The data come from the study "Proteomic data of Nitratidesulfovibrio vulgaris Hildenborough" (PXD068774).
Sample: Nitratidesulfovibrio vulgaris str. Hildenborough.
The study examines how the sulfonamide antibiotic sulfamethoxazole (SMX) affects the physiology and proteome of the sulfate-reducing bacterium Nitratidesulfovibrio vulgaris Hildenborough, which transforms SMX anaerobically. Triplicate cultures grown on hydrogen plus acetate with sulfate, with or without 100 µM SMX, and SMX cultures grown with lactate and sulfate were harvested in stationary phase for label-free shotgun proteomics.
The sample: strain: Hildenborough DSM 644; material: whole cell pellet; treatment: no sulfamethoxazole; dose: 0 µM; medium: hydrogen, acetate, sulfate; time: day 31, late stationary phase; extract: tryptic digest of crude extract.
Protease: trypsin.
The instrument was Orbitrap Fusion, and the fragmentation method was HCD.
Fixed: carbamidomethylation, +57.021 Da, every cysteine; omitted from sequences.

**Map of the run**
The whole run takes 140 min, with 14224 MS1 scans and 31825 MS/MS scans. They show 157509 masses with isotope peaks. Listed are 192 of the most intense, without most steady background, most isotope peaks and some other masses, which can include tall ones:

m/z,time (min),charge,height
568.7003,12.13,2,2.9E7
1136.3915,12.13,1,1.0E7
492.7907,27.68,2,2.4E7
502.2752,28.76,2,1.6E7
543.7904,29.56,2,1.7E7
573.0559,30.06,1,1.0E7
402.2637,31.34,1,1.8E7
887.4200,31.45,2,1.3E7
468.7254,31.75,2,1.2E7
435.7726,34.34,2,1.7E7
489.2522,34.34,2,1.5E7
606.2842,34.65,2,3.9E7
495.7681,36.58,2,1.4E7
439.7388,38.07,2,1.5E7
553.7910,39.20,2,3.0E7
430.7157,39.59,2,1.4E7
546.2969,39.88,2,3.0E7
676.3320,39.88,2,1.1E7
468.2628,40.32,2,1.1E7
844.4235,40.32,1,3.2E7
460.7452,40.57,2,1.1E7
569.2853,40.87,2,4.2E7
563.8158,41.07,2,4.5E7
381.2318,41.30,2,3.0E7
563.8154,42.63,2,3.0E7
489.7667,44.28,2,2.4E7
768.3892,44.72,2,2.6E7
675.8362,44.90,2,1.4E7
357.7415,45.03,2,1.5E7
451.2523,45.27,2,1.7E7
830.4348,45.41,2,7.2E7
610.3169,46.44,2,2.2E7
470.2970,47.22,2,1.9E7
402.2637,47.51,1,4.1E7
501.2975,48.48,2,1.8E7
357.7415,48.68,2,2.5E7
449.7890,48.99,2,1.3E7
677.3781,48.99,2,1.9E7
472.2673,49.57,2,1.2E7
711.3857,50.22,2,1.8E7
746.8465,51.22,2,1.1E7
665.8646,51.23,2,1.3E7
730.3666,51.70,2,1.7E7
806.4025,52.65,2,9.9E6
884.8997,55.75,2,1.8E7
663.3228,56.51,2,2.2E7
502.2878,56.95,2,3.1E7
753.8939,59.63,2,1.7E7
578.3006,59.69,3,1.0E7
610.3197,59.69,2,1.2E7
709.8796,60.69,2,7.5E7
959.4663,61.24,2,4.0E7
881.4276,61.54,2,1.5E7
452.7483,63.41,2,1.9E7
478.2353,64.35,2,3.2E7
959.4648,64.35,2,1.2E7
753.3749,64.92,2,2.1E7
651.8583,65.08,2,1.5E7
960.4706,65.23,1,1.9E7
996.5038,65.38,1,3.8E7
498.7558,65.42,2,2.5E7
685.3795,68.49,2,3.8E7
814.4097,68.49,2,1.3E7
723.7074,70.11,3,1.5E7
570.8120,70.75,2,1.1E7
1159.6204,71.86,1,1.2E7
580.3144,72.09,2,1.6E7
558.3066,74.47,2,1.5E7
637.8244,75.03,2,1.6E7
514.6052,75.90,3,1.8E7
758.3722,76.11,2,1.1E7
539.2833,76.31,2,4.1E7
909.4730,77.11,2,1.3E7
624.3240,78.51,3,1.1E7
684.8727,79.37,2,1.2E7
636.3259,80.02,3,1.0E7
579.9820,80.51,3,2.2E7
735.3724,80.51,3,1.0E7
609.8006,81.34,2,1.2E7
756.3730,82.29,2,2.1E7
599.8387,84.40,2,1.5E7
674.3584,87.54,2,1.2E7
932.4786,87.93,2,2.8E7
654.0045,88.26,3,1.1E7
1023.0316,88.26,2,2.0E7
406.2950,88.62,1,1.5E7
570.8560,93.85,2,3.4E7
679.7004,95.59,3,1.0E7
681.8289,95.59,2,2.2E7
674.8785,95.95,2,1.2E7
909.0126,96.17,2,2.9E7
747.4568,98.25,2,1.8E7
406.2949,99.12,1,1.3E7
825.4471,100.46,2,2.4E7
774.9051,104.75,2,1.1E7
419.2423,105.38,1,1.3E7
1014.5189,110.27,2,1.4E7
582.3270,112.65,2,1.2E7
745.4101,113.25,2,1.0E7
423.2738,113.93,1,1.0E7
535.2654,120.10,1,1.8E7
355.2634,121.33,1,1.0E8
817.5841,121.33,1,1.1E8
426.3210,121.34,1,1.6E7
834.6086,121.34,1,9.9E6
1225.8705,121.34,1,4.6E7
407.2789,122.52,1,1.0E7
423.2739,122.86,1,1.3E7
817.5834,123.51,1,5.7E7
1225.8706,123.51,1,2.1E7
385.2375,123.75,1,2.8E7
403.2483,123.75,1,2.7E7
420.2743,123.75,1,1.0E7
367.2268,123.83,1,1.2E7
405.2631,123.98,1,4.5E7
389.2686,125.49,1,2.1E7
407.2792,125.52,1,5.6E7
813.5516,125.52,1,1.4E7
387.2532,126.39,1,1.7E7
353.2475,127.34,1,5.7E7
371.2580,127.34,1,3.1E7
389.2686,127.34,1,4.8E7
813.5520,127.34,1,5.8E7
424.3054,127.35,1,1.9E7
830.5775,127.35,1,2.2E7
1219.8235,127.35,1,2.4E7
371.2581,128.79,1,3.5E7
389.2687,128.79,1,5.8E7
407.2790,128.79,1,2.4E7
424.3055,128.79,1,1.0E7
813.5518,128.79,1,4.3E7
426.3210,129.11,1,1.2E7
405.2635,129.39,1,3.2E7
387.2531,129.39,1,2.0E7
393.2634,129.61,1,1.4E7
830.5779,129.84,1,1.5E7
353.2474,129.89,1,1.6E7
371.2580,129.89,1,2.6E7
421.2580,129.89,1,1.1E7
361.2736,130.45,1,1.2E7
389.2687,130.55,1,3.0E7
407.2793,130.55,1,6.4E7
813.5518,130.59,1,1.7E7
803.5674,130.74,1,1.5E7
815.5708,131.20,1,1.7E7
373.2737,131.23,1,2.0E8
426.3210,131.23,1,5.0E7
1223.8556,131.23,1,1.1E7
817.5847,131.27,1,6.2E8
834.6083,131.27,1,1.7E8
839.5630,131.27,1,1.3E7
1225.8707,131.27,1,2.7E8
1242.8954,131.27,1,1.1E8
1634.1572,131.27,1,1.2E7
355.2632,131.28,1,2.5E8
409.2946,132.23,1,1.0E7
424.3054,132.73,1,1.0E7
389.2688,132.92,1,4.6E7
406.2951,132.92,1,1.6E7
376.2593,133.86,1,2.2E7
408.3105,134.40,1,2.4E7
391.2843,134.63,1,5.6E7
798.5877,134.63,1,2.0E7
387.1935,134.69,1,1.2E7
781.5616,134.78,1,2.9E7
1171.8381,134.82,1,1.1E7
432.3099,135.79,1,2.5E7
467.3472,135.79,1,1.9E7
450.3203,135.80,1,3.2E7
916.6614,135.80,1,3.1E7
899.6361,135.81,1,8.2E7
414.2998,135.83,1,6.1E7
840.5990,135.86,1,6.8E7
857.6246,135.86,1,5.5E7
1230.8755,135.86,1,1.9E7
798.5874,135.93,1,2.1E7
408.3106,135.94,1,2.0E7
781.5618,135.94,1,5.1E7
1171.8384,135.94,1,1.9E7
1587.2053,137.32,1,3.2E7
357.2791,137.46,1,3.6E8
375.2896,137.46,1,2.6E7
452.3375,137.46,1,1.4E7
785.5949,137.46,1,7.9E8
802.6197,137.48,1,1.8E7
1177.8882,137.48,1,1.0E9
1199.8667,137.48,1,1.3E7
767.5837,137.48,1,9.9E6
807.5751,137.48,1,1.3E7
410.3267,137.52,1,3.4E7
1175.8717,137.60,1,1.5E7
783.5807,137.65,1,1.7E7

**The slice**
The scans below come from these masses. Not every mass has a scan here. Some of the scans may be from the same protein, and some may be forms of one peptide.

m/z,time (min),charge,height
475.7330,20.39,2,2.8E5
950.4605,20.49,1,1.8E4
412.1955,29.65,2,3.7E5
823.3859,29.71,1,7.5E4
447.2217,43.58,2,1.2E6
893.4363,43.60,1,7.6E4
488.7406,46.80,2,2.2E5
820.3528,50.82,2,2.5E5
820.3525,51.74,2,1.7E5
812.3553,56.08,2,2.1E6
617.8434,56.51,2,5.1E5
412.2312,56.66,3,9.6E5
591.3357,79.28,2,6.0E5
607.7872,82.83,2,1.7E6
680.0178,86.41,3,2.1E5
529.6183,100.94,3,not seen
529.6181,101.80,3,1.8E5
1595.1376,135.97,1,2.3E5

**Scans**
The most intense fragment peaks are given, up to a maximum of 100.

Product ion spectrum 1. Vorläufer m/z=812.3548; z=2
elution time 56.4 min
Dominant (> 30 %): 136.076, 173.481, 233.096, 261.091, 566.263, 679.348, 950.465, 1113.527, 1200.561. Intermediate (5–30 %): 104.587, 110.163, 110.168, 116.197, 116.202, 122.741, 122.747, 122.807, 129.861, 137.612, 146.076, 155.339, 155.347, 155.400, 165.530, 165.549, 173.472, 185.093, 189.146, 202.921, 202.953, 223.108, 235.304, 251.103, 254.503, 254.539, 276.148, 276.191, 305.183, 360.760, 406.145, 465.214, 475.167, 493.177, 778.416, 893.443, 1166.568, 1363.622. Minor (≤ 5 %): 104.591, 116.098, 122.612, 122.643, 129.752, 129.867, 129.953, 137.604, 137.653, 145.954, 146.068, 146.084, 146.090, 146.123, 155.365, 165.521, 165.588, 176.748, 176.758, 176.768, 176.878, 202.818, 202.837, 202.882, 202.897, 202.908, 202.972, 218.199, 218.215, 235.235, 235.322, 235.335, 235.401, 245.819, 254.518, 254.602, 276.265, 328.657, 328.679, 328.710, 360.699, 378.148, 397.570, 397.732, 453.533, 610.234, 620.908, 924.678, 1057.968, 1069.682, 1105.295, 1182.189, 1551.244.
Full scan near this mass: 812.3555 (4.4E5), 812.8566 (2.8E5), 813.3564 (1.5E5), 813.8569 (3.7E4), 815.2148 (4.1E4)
Peptide matches:
1. EMYSYGDVLTCSAK | almost certain
Source protein: Tryptophanase (tnaA, Q729Z3)
Ions assigned: y3 (305.183), y4 (465.214), y5 (566.263), y6 (679.348), y7 (778.416), y8 (893.443), y9 (950.465), y10 (1113.527), y11 (1200.561), y12 (1363.622), b2 (261.091), b3-18 (406.145), b4-18 (493.177), a2 (233.096), internal YS-28 (223.108), internal YS (251.103), Y immonium (136.076)

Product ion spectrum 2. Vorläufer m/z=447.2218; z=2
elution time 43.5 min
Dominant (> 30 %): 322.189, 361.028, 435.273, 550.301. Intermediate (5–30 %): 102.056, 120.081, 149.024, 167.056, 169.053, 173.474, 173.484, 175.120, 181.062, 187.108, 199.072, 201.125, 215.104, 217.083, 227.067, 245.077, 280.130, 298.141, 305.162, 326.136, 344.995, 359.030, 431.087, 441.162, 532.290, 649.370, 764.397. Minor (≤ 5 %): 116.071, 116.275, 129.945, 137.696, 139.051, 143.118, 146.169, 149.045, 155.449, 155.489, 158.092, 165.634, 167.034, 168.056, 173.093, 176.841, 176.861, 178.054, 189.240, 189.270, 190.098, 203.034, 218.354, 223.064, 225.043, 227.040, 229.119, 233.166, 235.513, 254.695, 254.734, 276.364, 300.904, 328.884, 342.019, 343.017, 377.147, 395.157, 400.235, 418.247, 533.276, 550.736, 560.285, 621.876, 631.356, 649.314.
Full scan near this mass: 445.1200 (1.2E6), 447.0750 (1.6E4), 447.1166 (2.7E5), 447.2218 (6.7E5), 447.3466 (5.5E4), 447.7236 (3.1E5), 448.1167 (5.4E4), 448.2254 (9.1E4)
Peptide matches:
1. EDVDLFR | almost certain
Source protein: Tryptophanase (tnaA, Q729Z3)
Ions assigned: y1 (175.120), y2 (322.189), y3 (435.273), y4 (550.301), y5 (649.370), y6 (764.397), b2 (245.077), y1-17 (158.092), y2-17 (305.162), y3-17 (418.247), y4-18 (532.290), y4-17 (533.276), y5-18 (631.356), b2-18 (227.067), b3-18 (326.136), b4-18 (441.162), a1 (102.056), a2 (217.083), internal DV-28 (187.108), internal DL-28 (201.125), internal DV (215.104), internal DL (229.119), F immonium (120.081)

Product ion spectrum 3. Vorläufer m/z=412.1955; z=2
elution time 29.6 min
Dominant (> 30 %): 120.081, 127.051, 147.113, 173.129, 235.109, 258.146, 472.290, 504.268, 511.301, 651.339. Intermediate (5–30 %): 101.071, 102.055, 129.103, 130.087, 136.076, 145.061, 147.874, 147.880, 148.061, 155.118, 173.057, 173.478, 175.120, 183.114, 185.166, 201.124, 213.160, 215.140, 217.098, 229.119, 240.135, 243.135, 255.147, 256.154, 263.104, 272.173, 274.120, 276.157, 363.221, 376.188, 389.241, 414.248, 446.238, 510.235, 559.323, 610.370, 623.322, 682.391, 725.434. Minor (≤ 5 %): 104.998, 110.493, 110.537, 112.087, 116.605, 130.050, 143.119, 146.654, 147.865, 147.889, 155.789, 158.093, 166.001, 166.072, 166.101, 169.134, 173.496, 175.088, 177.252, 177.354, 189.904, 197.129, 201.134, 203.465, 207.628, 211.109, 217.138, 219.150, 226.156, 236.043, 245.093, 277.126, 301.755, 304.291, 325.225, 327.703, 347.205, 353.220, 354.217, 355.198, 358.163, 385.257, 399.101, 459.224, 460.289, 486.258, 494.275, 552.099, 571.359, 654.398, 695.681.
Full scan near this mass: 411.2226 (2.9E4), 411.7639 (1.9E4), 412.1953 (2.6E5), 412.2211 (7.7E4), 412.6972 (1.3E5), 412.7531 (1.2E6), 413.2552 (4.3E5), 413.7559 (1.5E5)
Peptide matches:
1. GDFDLEK | almost certain
Source protein: Tryptophanase (tnaA, Q729Z3)
Ions assigned: y1 (147.113), y2 (276.157), y3 (389.241), y4 (504.268), y5 (651.339), b2 (173.057), y1-18 (129.103), y1-17 (130.087), y2-18 (258.146), y4-18 (486.258), a2 (145.061), internal DLE (358.163), internal FDL (376.188), E immonium (102.055), F immonium (120.081)

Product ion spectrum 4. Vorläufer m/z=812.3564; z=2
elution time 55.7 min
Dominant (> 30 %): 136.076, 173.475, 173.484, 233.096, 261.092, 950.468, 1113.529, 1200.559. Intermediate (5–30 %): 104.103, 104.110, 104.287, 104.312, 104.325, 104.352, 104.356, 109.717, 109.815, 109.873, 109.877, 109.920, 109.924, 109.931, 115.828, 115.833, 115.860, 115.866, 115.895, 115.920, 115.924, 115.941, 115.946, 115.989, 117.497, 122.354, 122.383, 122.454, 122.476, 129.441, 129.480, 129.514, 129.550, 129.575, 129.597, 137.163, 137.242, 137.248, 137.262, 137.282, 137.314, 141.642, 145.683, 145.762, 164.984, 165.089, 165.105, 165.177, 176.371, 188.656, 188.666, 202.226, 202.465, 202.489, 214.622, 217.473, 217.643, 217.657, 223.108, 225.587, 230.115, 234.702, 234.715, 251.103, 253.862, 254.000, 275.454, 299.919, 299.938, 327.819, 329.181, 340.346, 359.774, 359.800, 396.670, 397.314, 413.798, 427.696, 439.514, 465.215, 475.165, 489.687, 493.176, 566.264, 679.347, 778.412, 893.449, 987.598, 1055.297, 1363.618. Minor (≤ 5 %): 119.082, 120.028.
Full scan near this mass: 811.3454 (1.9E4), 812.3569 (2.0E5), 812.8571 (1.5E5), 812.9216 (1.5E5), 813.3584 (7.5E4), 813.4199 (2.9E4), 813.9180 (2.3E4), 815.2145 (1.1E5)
Same precursor as scan 1. The peaks in common include that scan's y5, y6, y7, y8, y9, y10, y11 and y12.
Peptide matches:
1. EMYSYGDVLTCSAK | almost certain
Source protein: Tryptophanase (tnaA, Q729Z3)
Ions assigned: y4 (465.215), y5 (566.264), y6 (679.347), y7 (778.412), y8 (893.449), y9 (950.468), y10 (1113.529), y11 (1200.559), y12 (1363.618), b2 (261.092), b4-18 (493.176), a2 (233.096), Y immonium (136.076)

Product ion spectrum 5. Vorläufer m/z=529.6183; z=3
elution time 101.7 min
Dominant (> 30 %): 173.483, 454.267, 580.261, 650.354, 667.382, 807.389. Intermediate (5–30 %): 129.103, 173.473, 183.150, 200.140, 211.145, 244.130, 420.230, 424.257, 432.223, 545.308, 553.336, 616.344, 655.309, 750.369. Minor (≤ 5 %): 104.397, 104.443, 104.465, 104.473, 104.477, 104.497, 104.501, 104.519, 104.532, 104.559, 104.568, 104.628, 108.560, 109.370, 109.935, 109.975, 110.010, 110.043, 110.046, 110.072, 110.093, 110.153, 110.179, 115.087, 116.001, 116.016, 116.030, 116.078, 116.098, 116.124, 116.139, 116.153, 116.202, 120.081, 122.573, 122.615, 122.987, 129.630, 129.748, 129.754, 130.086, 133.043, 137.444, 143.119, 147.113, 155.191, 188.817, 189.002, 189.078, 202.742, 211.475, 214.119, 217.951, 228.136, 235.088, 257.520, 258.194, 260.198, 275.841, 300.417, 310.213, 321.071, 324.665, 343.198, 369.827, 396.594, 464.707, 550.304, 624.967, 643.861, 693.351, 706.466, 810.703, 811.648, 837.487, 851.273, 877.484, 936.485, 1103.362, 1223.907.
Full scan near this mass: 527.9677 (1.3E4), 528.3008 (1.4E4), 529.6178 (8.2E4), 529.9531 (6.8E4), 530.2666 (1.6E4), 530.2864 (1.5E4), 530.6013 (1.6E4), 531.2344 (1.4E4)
Peptide matches:
1. KDPIVNIGGLCCIK | almost certain
Source protein: Tryptophanase (tnaA, Q729Z3)
Ions assigned: y1 (147.113), y2 (260.198), y3 (420.230), y4 (580.261), y5 (693.351), y6 (750.369), y7 (807.389), b2 (244.130), b4 (454.267), b5 (553.336), b6 (667.382), b8 (837.487), y1-18 (129.103), y1-17 (130.086), b6-17 (650.354), b9-17 (877.484), internal PI-28 (183.150), internal NI-28 (200.140), internal PI (211.145), internal VN (214.119), internal NI (228.136), internal PIV (310.213), internal CC (321.071), internal PIVN (424.257), C(cam) immonium (133.043)

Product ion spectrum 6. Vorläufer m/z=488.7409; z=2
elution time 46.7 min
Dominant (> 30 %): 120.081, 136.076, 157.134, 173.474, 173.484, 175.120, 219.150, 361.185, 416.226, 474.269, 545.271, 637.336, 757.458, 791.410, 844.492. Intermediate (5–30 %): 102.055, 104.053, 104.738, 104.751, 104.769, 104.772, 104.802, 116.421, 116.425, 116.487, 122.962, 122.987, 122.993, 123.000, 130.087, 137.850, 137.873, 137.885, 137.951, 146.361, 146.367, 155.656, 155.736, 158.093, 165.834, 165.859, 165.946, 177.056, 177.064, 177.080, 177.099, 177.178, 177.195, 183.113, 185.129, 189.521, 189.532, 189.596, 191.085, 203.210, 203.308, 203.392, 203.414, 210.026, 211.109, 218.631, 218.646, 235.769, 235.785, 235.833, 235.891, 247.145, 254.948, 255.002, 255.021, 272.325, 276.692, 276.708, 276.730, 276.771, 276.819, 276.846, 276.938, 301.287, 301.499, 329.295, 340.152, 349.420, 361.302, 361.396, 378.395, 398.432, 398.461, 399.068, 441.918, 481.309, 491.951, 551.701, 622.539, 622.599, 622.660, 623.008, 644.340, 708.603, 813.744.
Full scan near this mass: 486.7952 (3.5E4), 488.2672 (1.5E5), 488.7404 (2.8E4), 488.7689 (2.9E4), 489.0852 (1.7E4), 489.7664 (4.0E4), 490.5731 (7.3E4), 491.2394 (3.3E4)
Peptide matches:
1. [Gln->pyro-Glu]-QVEYLGER | almost certain
Source protein: Tryptophanase (tnaA, Q729Z3)
Ions assigned: y1 (175.120), y3 (361.185), y4 (474.269), y5 (637.336), b2 (211.109), b3 (340.152), y1-17 (158.093), a2 (183.113), E immonium (102.055), Y immonium (136.076)

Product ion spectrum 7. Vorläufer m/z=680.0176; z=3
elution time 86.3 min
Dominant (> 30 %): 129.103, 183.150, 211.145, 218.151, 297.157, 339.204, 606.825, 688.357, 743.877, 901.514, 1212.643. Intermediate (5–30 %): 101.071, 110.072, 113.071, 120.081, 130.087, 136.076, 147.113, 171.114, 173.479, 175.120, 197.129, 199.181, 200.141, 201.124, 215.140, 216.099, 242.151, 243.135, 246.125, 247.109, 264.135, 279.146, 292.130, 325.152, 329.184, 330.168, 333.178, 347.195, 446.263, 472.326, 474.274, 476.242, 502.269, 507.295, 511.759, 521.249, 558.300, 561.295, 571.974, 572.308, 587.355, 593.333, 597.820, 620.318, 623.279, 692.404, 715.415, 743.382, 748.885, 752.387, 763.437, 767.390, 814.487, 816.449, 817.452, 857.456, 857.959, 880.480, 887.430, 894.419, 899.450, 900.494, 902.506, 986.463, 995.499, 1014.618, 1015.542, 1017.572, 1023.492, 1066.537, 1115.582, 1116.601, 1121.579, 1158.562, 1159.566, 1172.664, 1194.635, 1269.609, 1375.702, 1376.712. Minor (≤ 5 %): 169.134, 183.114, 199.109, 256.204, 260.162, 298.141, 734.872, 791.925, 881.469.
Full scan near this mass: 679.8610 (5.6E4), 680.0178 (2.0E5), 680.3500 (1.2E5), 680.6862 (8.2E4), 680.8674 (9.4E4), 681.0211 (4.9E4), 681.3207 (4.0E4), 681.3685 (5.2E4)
Peptide matches:
1. [Gln->pyro-Glu]-QGGVPIQYPTGGHAVFIDAK | almost certain
Source protein: Tryptophanase (tnaA, Q729Z3)
Ions assigned: y1 (147.113), y2 (218.151), y3 (333.178), y4 (446.263), y5 (593.333), y6 (692.404), y7 (763.437), y8 (900.494), y11 (1115.582), y11^2 (558.300), y12 (1212.643), y12^2 (606.825), y13 (1375.702), y13^2 (688.357), y14^2 (752.387), y16^2 (857.456), b4 (325.152), y1-18 (129.103), y1-17 (130.087), y2-18 (200.141), y2-17 (201.124), y12-18 (1194.635), y12-18^2 (597.820), y14-18^2 (743.382), y14-17^2 (743.877), a4 (297.157), internal TGG (216.099), internal PIQ (339.204), internal PIQY (502.269), internal PTGGHA (521.249), Q immonium (101.071), H immonium (110.072), F immonium (120.081), Y immonium (136.076), y16^2 iso1 (857.959), y13 iso1 (1376.712)
Apparently also in the isolation window: GMGTLSVQDILAR (2+, m/z 680.87): y1 (175.120), y4 (472.326), y5 (587.355), y6 (715.415), y7 (814.487), y8 (901.514), y11 (1172.664)

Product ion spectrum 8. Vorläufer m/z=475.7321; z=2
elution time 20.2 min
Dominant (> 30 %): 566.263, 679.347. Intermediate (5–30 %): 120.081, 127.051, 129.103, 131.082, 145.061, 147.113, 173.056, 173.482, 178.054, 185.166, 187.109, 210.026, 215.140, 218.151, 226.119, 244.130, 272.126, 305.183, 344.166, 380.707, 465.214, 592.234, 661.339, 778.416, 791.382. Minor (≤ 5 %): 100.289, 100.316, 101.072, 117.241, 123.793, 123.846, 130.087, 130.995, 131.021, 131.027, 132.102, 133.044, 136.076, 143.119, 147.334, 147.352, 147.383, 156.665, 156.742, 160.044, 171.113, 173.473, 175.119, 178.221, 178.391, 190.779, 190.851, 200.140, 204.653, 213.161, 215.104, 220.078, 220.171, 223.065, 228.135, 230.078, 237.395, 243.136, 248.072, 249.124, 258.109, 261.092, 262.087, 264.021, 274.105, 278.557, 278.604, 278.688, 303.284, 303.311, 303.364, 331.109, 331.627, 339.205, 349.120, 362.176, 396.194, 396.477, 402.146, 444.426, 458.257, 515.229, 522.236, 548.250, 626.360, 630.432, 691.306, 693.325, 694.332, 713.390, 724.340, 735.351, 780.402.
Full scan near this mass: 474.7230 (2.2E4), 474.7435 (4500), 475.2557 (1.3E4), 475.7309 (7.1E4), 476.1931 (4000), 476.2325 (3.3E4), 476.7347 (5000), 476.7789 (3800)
Compared with scan 1, the neutral mass is about 673.25 Da lighter. Recurring here: that scan's y3, y4, y5, y6 and y7.
Peptide matches:
1. GDVLTCSAK | almost certain
Source protein: Tryptophanase (tnaA, Q729Z3)
Ions assigned: y1 (147.113), y2 (218.151), y3 (305.183), y4 (465.214), y5 (566.263), y6 (679.347), y7 (778.416), b2 (173.056), b3 (272.126), y1-18 (129.103), y1-17 (130.087), y2-18 (200.140), y5-18 (548.250), y6-18 (661.339), y7-18^2 (380.707), a2 (145.061), a3 (244.130), internal VL-28 (185.166), internal DV-28 (187.109), internal VL (213.161), internal DV (215.104), internal LT (215.140), internal CS-28 (220.078), internal CS (248.072), internal TC (262.087), internal TCS-18 (331.109), internal TCS (349.120), C(cam) immonium (133.044)

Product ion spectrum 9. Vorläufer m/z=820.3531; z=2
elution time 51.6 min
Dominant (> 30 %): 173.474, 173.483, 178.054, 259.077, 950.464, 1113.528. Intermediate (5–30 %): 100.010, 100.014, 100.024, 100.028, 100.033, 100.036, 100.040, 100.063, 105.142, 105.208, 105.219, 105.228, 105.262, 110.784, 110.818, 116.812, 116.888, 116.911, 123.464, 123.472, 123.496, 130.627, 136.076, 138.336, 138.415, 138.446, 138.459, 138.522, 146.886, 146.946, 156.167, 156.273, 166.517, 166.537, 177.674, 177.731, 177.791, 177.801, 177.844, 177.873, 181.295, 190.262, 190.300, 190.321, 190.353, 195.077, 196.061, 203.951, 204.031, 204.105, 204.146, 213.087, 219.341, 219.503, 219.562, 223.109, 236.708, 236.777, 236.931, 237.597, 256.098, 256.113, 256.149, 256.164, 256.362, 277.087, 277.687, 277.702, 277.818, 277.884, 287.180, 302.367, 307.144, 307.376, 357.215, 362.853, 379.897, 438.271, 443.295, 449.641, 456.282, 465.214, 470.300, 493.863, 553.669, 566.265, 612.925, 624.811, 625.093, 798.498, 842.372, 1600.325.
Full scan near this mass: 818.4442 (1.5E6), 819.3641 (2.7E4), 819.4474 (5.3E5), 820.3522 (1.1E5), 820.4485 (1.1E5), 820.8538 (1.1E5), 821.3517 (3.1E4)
Against scan 4, the neutral mass is about 15.99 Da heavier. Shared peaks include scan 4's y4, y5, y9 and y10. Shifted by that mass: scan 4's b2 to 277.087.
Peptide matches:
1. EM[Oxidation]YSYGDVLTCSAK | highly likely
Source protein: Tryptophanase (tnaA, Q729Z3)
Ions assigned: y4 (465.214), y5 (566.265), y9 (950.464), y10 (1113.528), b2 (277.087), b2-64 (213.087), b2-18 (259.077), Y immonium (136.076)

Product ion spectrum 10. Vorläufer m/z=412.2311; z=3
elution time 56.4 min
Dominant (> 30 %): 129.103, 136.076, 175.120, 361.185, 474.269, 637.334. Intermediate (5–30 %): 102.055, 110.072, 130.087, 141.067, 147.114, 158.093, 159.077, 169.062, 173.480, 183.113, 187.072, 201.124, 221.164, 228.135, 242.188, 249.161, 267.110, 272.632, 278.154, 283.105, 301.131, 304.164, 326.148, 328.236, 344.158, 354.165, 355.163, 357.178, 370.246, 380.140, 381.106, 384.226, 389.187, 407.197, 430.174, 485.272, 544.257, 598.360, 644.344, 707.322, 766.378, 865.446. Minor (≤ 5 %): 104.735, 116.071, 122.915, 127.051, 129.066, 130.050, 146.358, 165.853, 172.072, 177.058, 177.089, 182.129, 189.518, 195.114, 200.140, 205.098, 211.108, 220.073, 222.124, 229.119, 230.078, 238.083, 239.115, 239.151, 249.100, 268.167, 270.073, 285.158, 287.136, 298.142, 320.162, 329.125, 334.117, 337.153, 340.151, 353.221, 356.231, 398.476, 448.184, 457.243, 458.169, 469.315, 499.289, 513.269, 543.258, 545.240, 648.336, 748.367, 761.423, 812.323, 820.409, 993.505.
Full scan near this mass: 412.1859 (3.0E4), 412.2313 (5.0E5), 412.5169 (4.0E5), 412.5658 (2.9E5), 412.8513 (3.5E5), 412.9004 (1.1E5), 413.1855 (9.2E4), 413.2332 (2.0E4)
Against scan 6, this peptide measures about 258.20 Da heavier. Shared peaks include that scan's y1, y3, y4 and y5. Moved by the same mass: scan 6's b2 to 469.315 (b4 here), b3 to 598.360 (b5 here).
Peptide matches:
1. IKQVEYLGER | almost certain
Source protein: Tryptophanase (tnaA, Q729Z3)
Ions assigned: y1 (175.120), y2 (304.164), y3 (361.185), y4 (474.269), y5 (637.334), y6 (766.378), y7 (865.446), y8 (993.505), b2 (242.188), b3 (370.246), b4 (469.315), b5 (598.360), b6 (761.423), y1-17 (158.093), y2-17 (287.136), y3-17 (344.158), y4-17 (457.243), y6-18 (748.367), b3-17 (353.221), internal QV-28 (200.140), internal VE-28 (201.124), internal VE-18 (211.108), internal QV (228.135), internal VE (229.119), internal KQV (356.231), internal QVE (357.178), internal KQVE (485.272), E immonium (102.055), Y immonium (136.076)
Apparently also in the isolation window: EGNDLYHEMK (3+, m/z 412.52): y1 (147.114), b2 (187.072), y2 (278.154), y3 (407.197), y4 (544.257), y5 (707.322), y6 (820.409)

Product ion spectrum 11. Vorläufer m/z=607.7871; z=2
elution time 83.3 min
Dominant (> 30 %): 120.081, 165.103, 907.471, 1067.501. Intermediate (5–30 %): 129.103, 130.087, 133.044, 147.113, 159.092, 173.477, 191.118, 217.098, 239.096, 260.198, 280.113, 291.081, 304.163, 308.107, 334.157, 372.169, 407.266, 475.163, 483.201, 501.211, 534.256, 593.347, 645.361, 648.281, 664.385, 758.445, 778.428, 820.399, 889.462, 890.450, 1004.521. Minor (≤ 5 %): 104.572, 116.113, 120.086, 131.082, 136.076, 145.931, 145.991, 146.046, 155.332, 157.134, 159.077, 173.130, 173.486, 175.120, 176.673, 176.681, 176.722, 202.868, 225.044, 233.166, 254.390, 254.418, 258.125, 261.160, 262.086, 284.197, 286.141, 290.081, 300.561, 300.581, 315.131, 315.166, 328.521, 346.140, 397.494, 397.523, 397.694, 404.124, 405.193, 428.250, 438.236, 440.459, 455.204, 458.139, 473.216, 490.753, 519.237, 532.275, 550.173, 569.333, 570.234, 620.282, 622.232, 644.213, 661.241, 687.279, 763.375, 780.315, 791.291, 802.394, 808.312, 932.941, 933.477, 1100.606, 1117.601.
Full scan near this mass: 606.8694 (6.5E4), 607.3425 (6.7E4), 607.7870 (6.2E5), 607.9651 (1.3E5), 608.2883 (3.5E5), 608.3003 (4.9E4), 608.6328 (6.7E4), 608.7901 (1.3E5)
Peptide matches:
1. FCENAWFIK | almost certain
Source protein: Tryptophanase (tnaA, Q729Z3)
Ions assigned: y1 (147.113), y2 (260.198), y3 (407.266), y4 (593.347), y5 (664.385), y6 (778.428), y7 (907.471), y8 (1067.501), y8^2 (534.256), b2 (308.107), b5 (622.232), b6 (808.312), y1-18 (129.103), y1-17 (130.087), y7-18 (889.462), y7-17 (890.450), b6-17 (791.291), a2 (280.113), a6 (780.315), internal FI-28 (233.166), internal AW (258.125), internal FI (261.160), internal CE-28 (262.086), internal CE (290.081), internal ENA (315.131), internal WF (334.157), internal NAW (372.169), internal CEN (404.124), internal AWF (405.193), internal CENA (475.163), internal ENAW (501.211), internal NAWF (519.237), F immonium (120.081), C(cam) immonium (133.044), W immonium (159.092)
Apparently also in the isolation window: TGCDSLAIAIGTSHGAYK (3+, m/z 607.96): b2 (159.077), y4 (438.236), y7 (763.375), y8 (820.399), y9 (933.477), y10 (1004.521), y11 (1117.601)

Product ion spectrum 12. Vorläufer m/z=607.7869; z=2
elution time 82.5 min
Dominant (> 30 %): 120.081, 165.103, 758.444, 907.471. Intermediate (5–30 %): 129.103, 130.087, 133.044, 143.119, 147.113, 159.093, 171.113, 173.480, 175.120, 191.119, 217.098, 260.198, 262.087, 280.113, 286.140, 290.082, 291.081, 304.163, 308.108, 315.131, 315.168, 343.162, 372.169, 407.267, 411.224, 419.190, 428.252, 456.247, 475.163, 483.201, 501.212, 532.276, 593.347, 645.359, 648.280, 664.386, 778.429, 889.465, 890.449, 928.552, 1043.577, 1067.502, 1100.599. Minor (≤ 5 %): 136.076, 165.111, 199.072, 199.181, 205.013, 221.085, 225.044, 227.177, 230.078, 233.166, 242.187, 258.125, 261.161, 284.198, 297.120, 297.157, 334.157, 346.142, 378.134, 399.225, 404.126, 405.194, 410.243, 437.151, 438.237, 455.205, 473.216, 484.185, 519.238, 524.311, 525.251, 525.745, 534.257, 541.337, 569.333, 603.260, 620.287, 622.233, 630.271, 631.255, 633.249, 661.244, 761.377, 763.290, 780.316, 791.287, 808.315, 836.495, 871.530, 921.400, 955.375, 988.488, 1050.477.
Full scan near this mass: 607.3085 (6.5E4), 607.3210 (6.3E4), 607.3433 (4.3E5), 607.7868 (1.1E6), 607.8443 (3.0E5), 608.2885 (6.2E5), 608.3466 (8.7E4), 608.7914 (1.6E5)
Same precursor as scan 11. Shared peaks include scan 11's y2, y3, y4, y5, y6, y7, y8 and y8^2.
Peptide matches:
1. FCENAWFIK | almost certain
Source protein: Tryptophanase (tnaA, Q729Z3)
Ions assigned: y1 (147.113), y2 (260.198), y3 (407.267), y4 (593.347), y5 (664.386), y6 (778.429), y7 (907.471), y8 (1067.502), y8^2 (534.257), b2 (308.108), b3 (437.151), b5 (622.233), b6 (808.315), b7 (955.375), y1-18 (129.103), y1-17 (130.087), y2-18 (242.187), y7-18 (889.465), y7-17 (890.449), y8-17 (1050.477), y8-18^2 (525.251), y8-17^2 (525.745), b6-17 (791.287), a2 (280.113), a6 (780.316), internal FI-28 (233.166), internal AW (258.125), internal FI (261.161), internal CE-28 (262.087), internal CE (290.082), internal ENA-18 (297.120), internal ENA (315.131), internal WF (334.157), internal NAW (372.169), internal CEN (404.126), internal AWF (405.194), internal CENA (475.163), internal ENAW (501.212), internal NAWF (519.238), F immonium (120.081), C(cam) immonium (133.044), W immonium (159.093)

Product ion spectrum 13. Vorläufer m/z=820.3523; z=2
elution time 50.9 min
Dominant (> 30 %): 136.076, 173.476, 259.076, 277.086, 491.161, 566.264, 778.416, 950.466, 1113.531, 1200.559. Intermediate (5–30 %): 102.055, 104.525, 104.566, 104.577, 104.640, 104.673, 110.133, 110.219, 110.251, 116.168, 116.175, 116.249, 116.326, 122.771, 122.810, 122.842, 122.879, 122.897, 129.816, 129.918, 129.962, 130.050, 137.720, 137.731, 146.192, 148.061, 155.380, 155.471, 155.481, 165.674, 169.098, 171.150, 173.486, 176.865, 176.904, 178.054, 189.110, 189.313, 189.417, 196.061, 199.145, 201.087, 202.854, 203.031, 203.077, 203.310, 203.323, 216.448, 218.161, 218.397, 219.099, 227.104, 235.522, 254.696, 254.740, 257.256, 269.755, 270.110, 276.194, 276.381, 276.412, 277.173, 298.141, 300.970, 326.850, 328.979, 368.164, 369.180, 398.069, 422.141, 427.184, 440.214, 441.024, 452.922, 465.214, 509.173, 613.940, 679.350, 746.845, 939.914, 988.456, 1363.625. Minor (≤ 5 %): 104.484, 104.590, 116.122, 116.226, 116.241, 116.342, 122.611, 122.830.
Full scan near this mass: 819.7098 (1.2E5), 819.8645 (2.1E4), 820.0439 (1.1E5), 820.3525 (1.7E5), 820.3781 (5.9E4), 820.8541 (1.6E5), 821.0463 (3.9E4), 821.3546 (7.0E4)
Same precursor as scan 9. The peaks in common include that scan's b2, y4, y5, y9 and y10.
Peptide matches:
1. EM[Oxidation]YSYGDVLTCSAK | almost certain
Source protein: Tryptophanase (tnaA, Q729Z3)
Ions assigned: y4 (465.214), y5 (566.264), y6 (679.350), y7 (778.416), y9 (950.466), y10 (1113.531), y11 (1200.559), y12 (1363.625), b2 (277.086), b2-18 (259.076), b3-18 (422.141), b4-18 (509.173), a1 (102.055), Y immonium (136.076)

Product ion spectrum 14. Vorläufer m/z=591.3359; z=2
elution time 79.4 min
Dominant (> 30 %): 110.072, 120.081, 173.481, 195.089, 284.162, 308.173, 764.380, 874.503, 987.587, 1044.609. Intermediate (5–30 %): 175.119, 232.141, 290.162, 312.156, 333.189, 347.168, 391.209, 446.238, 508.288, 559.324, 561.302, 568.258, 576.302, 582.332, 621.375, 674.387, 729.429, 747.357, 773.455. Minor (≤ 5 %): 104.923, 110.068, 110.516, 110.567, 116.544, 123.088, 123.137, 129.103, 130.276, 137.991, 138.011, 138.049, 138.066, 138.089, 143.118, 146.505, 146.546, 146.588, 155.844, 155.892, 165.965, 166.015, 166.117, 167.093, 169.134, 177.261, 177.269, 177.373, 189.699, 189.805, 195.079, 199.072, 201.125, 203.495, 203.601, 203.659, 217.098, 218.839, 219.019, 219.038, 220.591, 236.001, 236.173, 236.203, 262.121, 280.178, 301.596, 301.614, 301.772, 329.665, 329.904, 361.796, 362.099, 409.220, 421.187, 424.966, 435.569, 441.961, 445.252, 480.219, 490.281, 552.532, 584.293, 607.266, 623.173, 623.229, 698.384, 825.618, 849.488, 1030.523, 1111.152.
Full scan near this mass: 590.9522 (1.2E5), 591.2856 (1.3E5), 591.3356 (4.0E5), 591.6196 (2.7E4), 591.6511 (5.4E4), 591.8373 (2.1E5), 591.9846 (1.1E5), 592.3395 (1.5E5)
Peptide matches:
1. HGITVIIDSAR | almost certain
Source protein: Tryptophanase (tnaA, Q729Z3)
Ions assigned: y1 (175.119), y3 (333.189), y5 (561.302), y6 (674.387), y7 (773.455), y8 (874.503), y9 (987.587), y10 (1044.609), b2 (195.089), b3 (308.173), b4 (409.220), b5 (508.288), b6 (621.375), b8 (849.488), b3-18 (290.162), b4-18 (391.209), b5-18 (490.281), a2 (167.093), a3 (280.178), precursor-18^2 (582.332), internal TV (201.125), H immonium (110.072)

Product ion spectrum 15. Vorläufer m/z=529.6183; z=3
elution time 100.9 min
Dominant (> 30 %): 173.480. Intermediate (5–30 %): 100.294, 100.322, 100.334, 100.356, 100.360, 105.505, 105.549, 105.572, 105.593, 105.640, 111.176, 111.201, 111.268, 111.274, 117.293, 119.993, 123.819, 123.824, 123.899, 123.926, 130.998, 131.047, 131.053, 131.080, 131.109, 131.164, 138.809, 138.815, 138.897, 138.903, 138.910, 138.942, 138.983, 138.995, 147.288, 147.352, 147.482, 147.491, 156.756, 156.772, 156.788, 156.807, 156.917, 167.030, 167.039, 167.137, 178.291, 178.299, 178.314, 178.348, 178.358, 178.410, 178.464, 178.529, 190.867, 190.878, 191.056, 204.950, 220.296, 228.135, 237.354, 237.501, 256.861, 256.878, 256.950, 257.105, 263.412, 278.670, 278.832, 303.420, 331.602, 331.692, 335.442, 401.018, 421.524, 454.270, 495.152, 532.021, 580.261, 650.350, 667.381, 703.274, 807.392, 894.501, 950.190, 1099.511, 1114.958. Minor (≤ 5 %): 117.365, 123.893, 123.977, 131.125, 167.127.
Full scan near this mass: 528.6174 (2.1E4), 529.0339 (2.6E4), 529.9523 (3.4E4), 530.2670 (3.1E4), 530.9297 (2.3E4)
Same precursor as scan 5. Recurring here: that scan's b4, b6, y4 and y7.
Peptide matches:
1. KDPIVNIGGLCCIK | highly likely
Source protein: Tryptophanase (tnaA, Q729Z3)
Ions assigned: y4 (580.261), y7 (807.392), b4 (454.270), b6 (667.381), b9 (894.501), b6-17 (650.350)

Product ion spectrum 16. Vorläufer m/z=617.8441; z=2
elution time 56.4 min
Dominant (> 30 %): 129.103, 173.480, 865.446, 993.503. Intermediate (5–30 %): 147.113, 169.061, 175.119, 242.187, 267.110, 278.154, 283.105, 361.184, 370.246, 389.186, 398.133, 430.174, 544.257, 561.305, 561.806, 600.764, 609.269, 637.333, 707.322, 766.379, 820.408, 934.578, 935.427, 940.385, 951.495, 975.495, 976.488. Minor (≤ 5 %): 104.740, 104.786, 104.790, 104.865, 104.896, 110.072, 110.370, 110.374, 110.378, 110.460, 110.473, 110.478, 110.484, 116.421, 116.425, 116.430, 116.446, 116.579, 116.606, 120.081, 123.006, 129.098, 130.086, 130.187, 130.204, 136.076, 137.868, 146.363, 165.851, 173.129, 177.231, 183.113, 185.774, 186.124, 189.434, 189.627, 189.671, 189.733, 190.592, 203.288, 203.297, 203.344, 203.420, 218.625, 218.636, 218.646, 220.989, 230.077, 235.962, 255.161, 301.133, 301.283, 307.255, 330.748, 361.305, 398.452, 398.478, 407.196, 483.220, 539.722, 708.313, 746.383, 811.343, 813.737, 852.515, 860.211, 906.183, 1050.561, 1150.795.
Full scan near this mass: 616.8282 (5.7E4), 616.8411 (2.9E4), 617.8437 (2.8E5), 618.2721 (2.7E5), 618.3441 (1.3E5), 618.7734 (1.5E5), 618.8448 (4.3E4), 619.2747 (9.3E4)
Same neutral mass as scan 10, at another charge and at about the same time. Shared peaks include that scan's b2, b3, y1, y3, y5, y6, y7 and y8.
Peptide matches:
1. IKQVEYLGER | almost certain
Source protein: Tryptophanase (tnaA, Q729Z3)
Ions assigned: y1 (175.119), y3 (361.184), y5 (637.333), y6 (766.379), y7 (865.446), y8 (993.503), y9^2 (561.305), b2 (242.187), b3 (370.246), y8-18 (975.495), Y immonium (136.076), y9^2 iso1 (561.806)
Apparently also in the isolation window: EGNDLYHEMK (2+, m/z 618.27): y1 (147.113), y2 (278.154), y3 (407.196), y4 (544.257), y5 (707.322), y6 (820.408), y7 (935.427)

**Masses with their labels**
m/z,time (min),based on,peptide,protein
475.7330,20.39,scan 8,GDVLTCSAK,tnaA
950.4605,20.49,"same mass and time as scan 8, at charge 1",GDVLTCSAK,tnaA
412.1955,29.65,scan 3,GDFDLEK,tnaA
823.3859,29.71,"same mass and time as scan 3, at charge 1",GDFDLEK,tnaA
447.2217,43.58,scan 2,EDVDLFR,tnaA
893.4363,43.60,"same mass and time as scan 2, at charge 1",EDVDLFR,tnaA
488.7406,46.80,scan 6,[Gln->pyro-Glu]-QVEYLGER,tnaA
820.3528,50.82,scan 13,EM[Oxidation]YSYGDVLTCSAK,tnaA
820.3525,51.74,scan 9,EM[Oxidation]YSYGDVLTCSAK,tnaA
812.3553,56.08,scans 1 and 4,EMYSYGDVLTCSAK,tnaA
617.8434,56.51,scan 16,IKQVEYLGER,tnaA
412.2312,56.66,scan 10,IKQVEYLGER,tnaA
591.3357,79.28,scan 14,HGITVIIDSAR,tnaA
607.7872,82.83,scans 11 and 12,FCENAWFIK,tnaA
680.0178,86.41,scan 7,[Gln->pyro-Glu]-QGGVPIQYPTGGHAVFIDAK,tnaA
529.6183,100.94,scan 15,KDPIVNIGGLCCIK,tnaA
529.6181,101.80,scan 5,KDPIVNIGGLCCIK,tnaA
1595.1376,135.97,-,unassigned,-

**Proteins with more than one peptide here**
- Scans 1, 2, 3, 4, 5, 6, 7, 8, 9, 10, 11, 12, 13, 14, 15 and 16: 10 peptides of Tryptophanase (tnaA, Q729Z3). These scans cover residues 160-166, 211-230, 247-281, 324-333 and 336-355 of its 462 residues.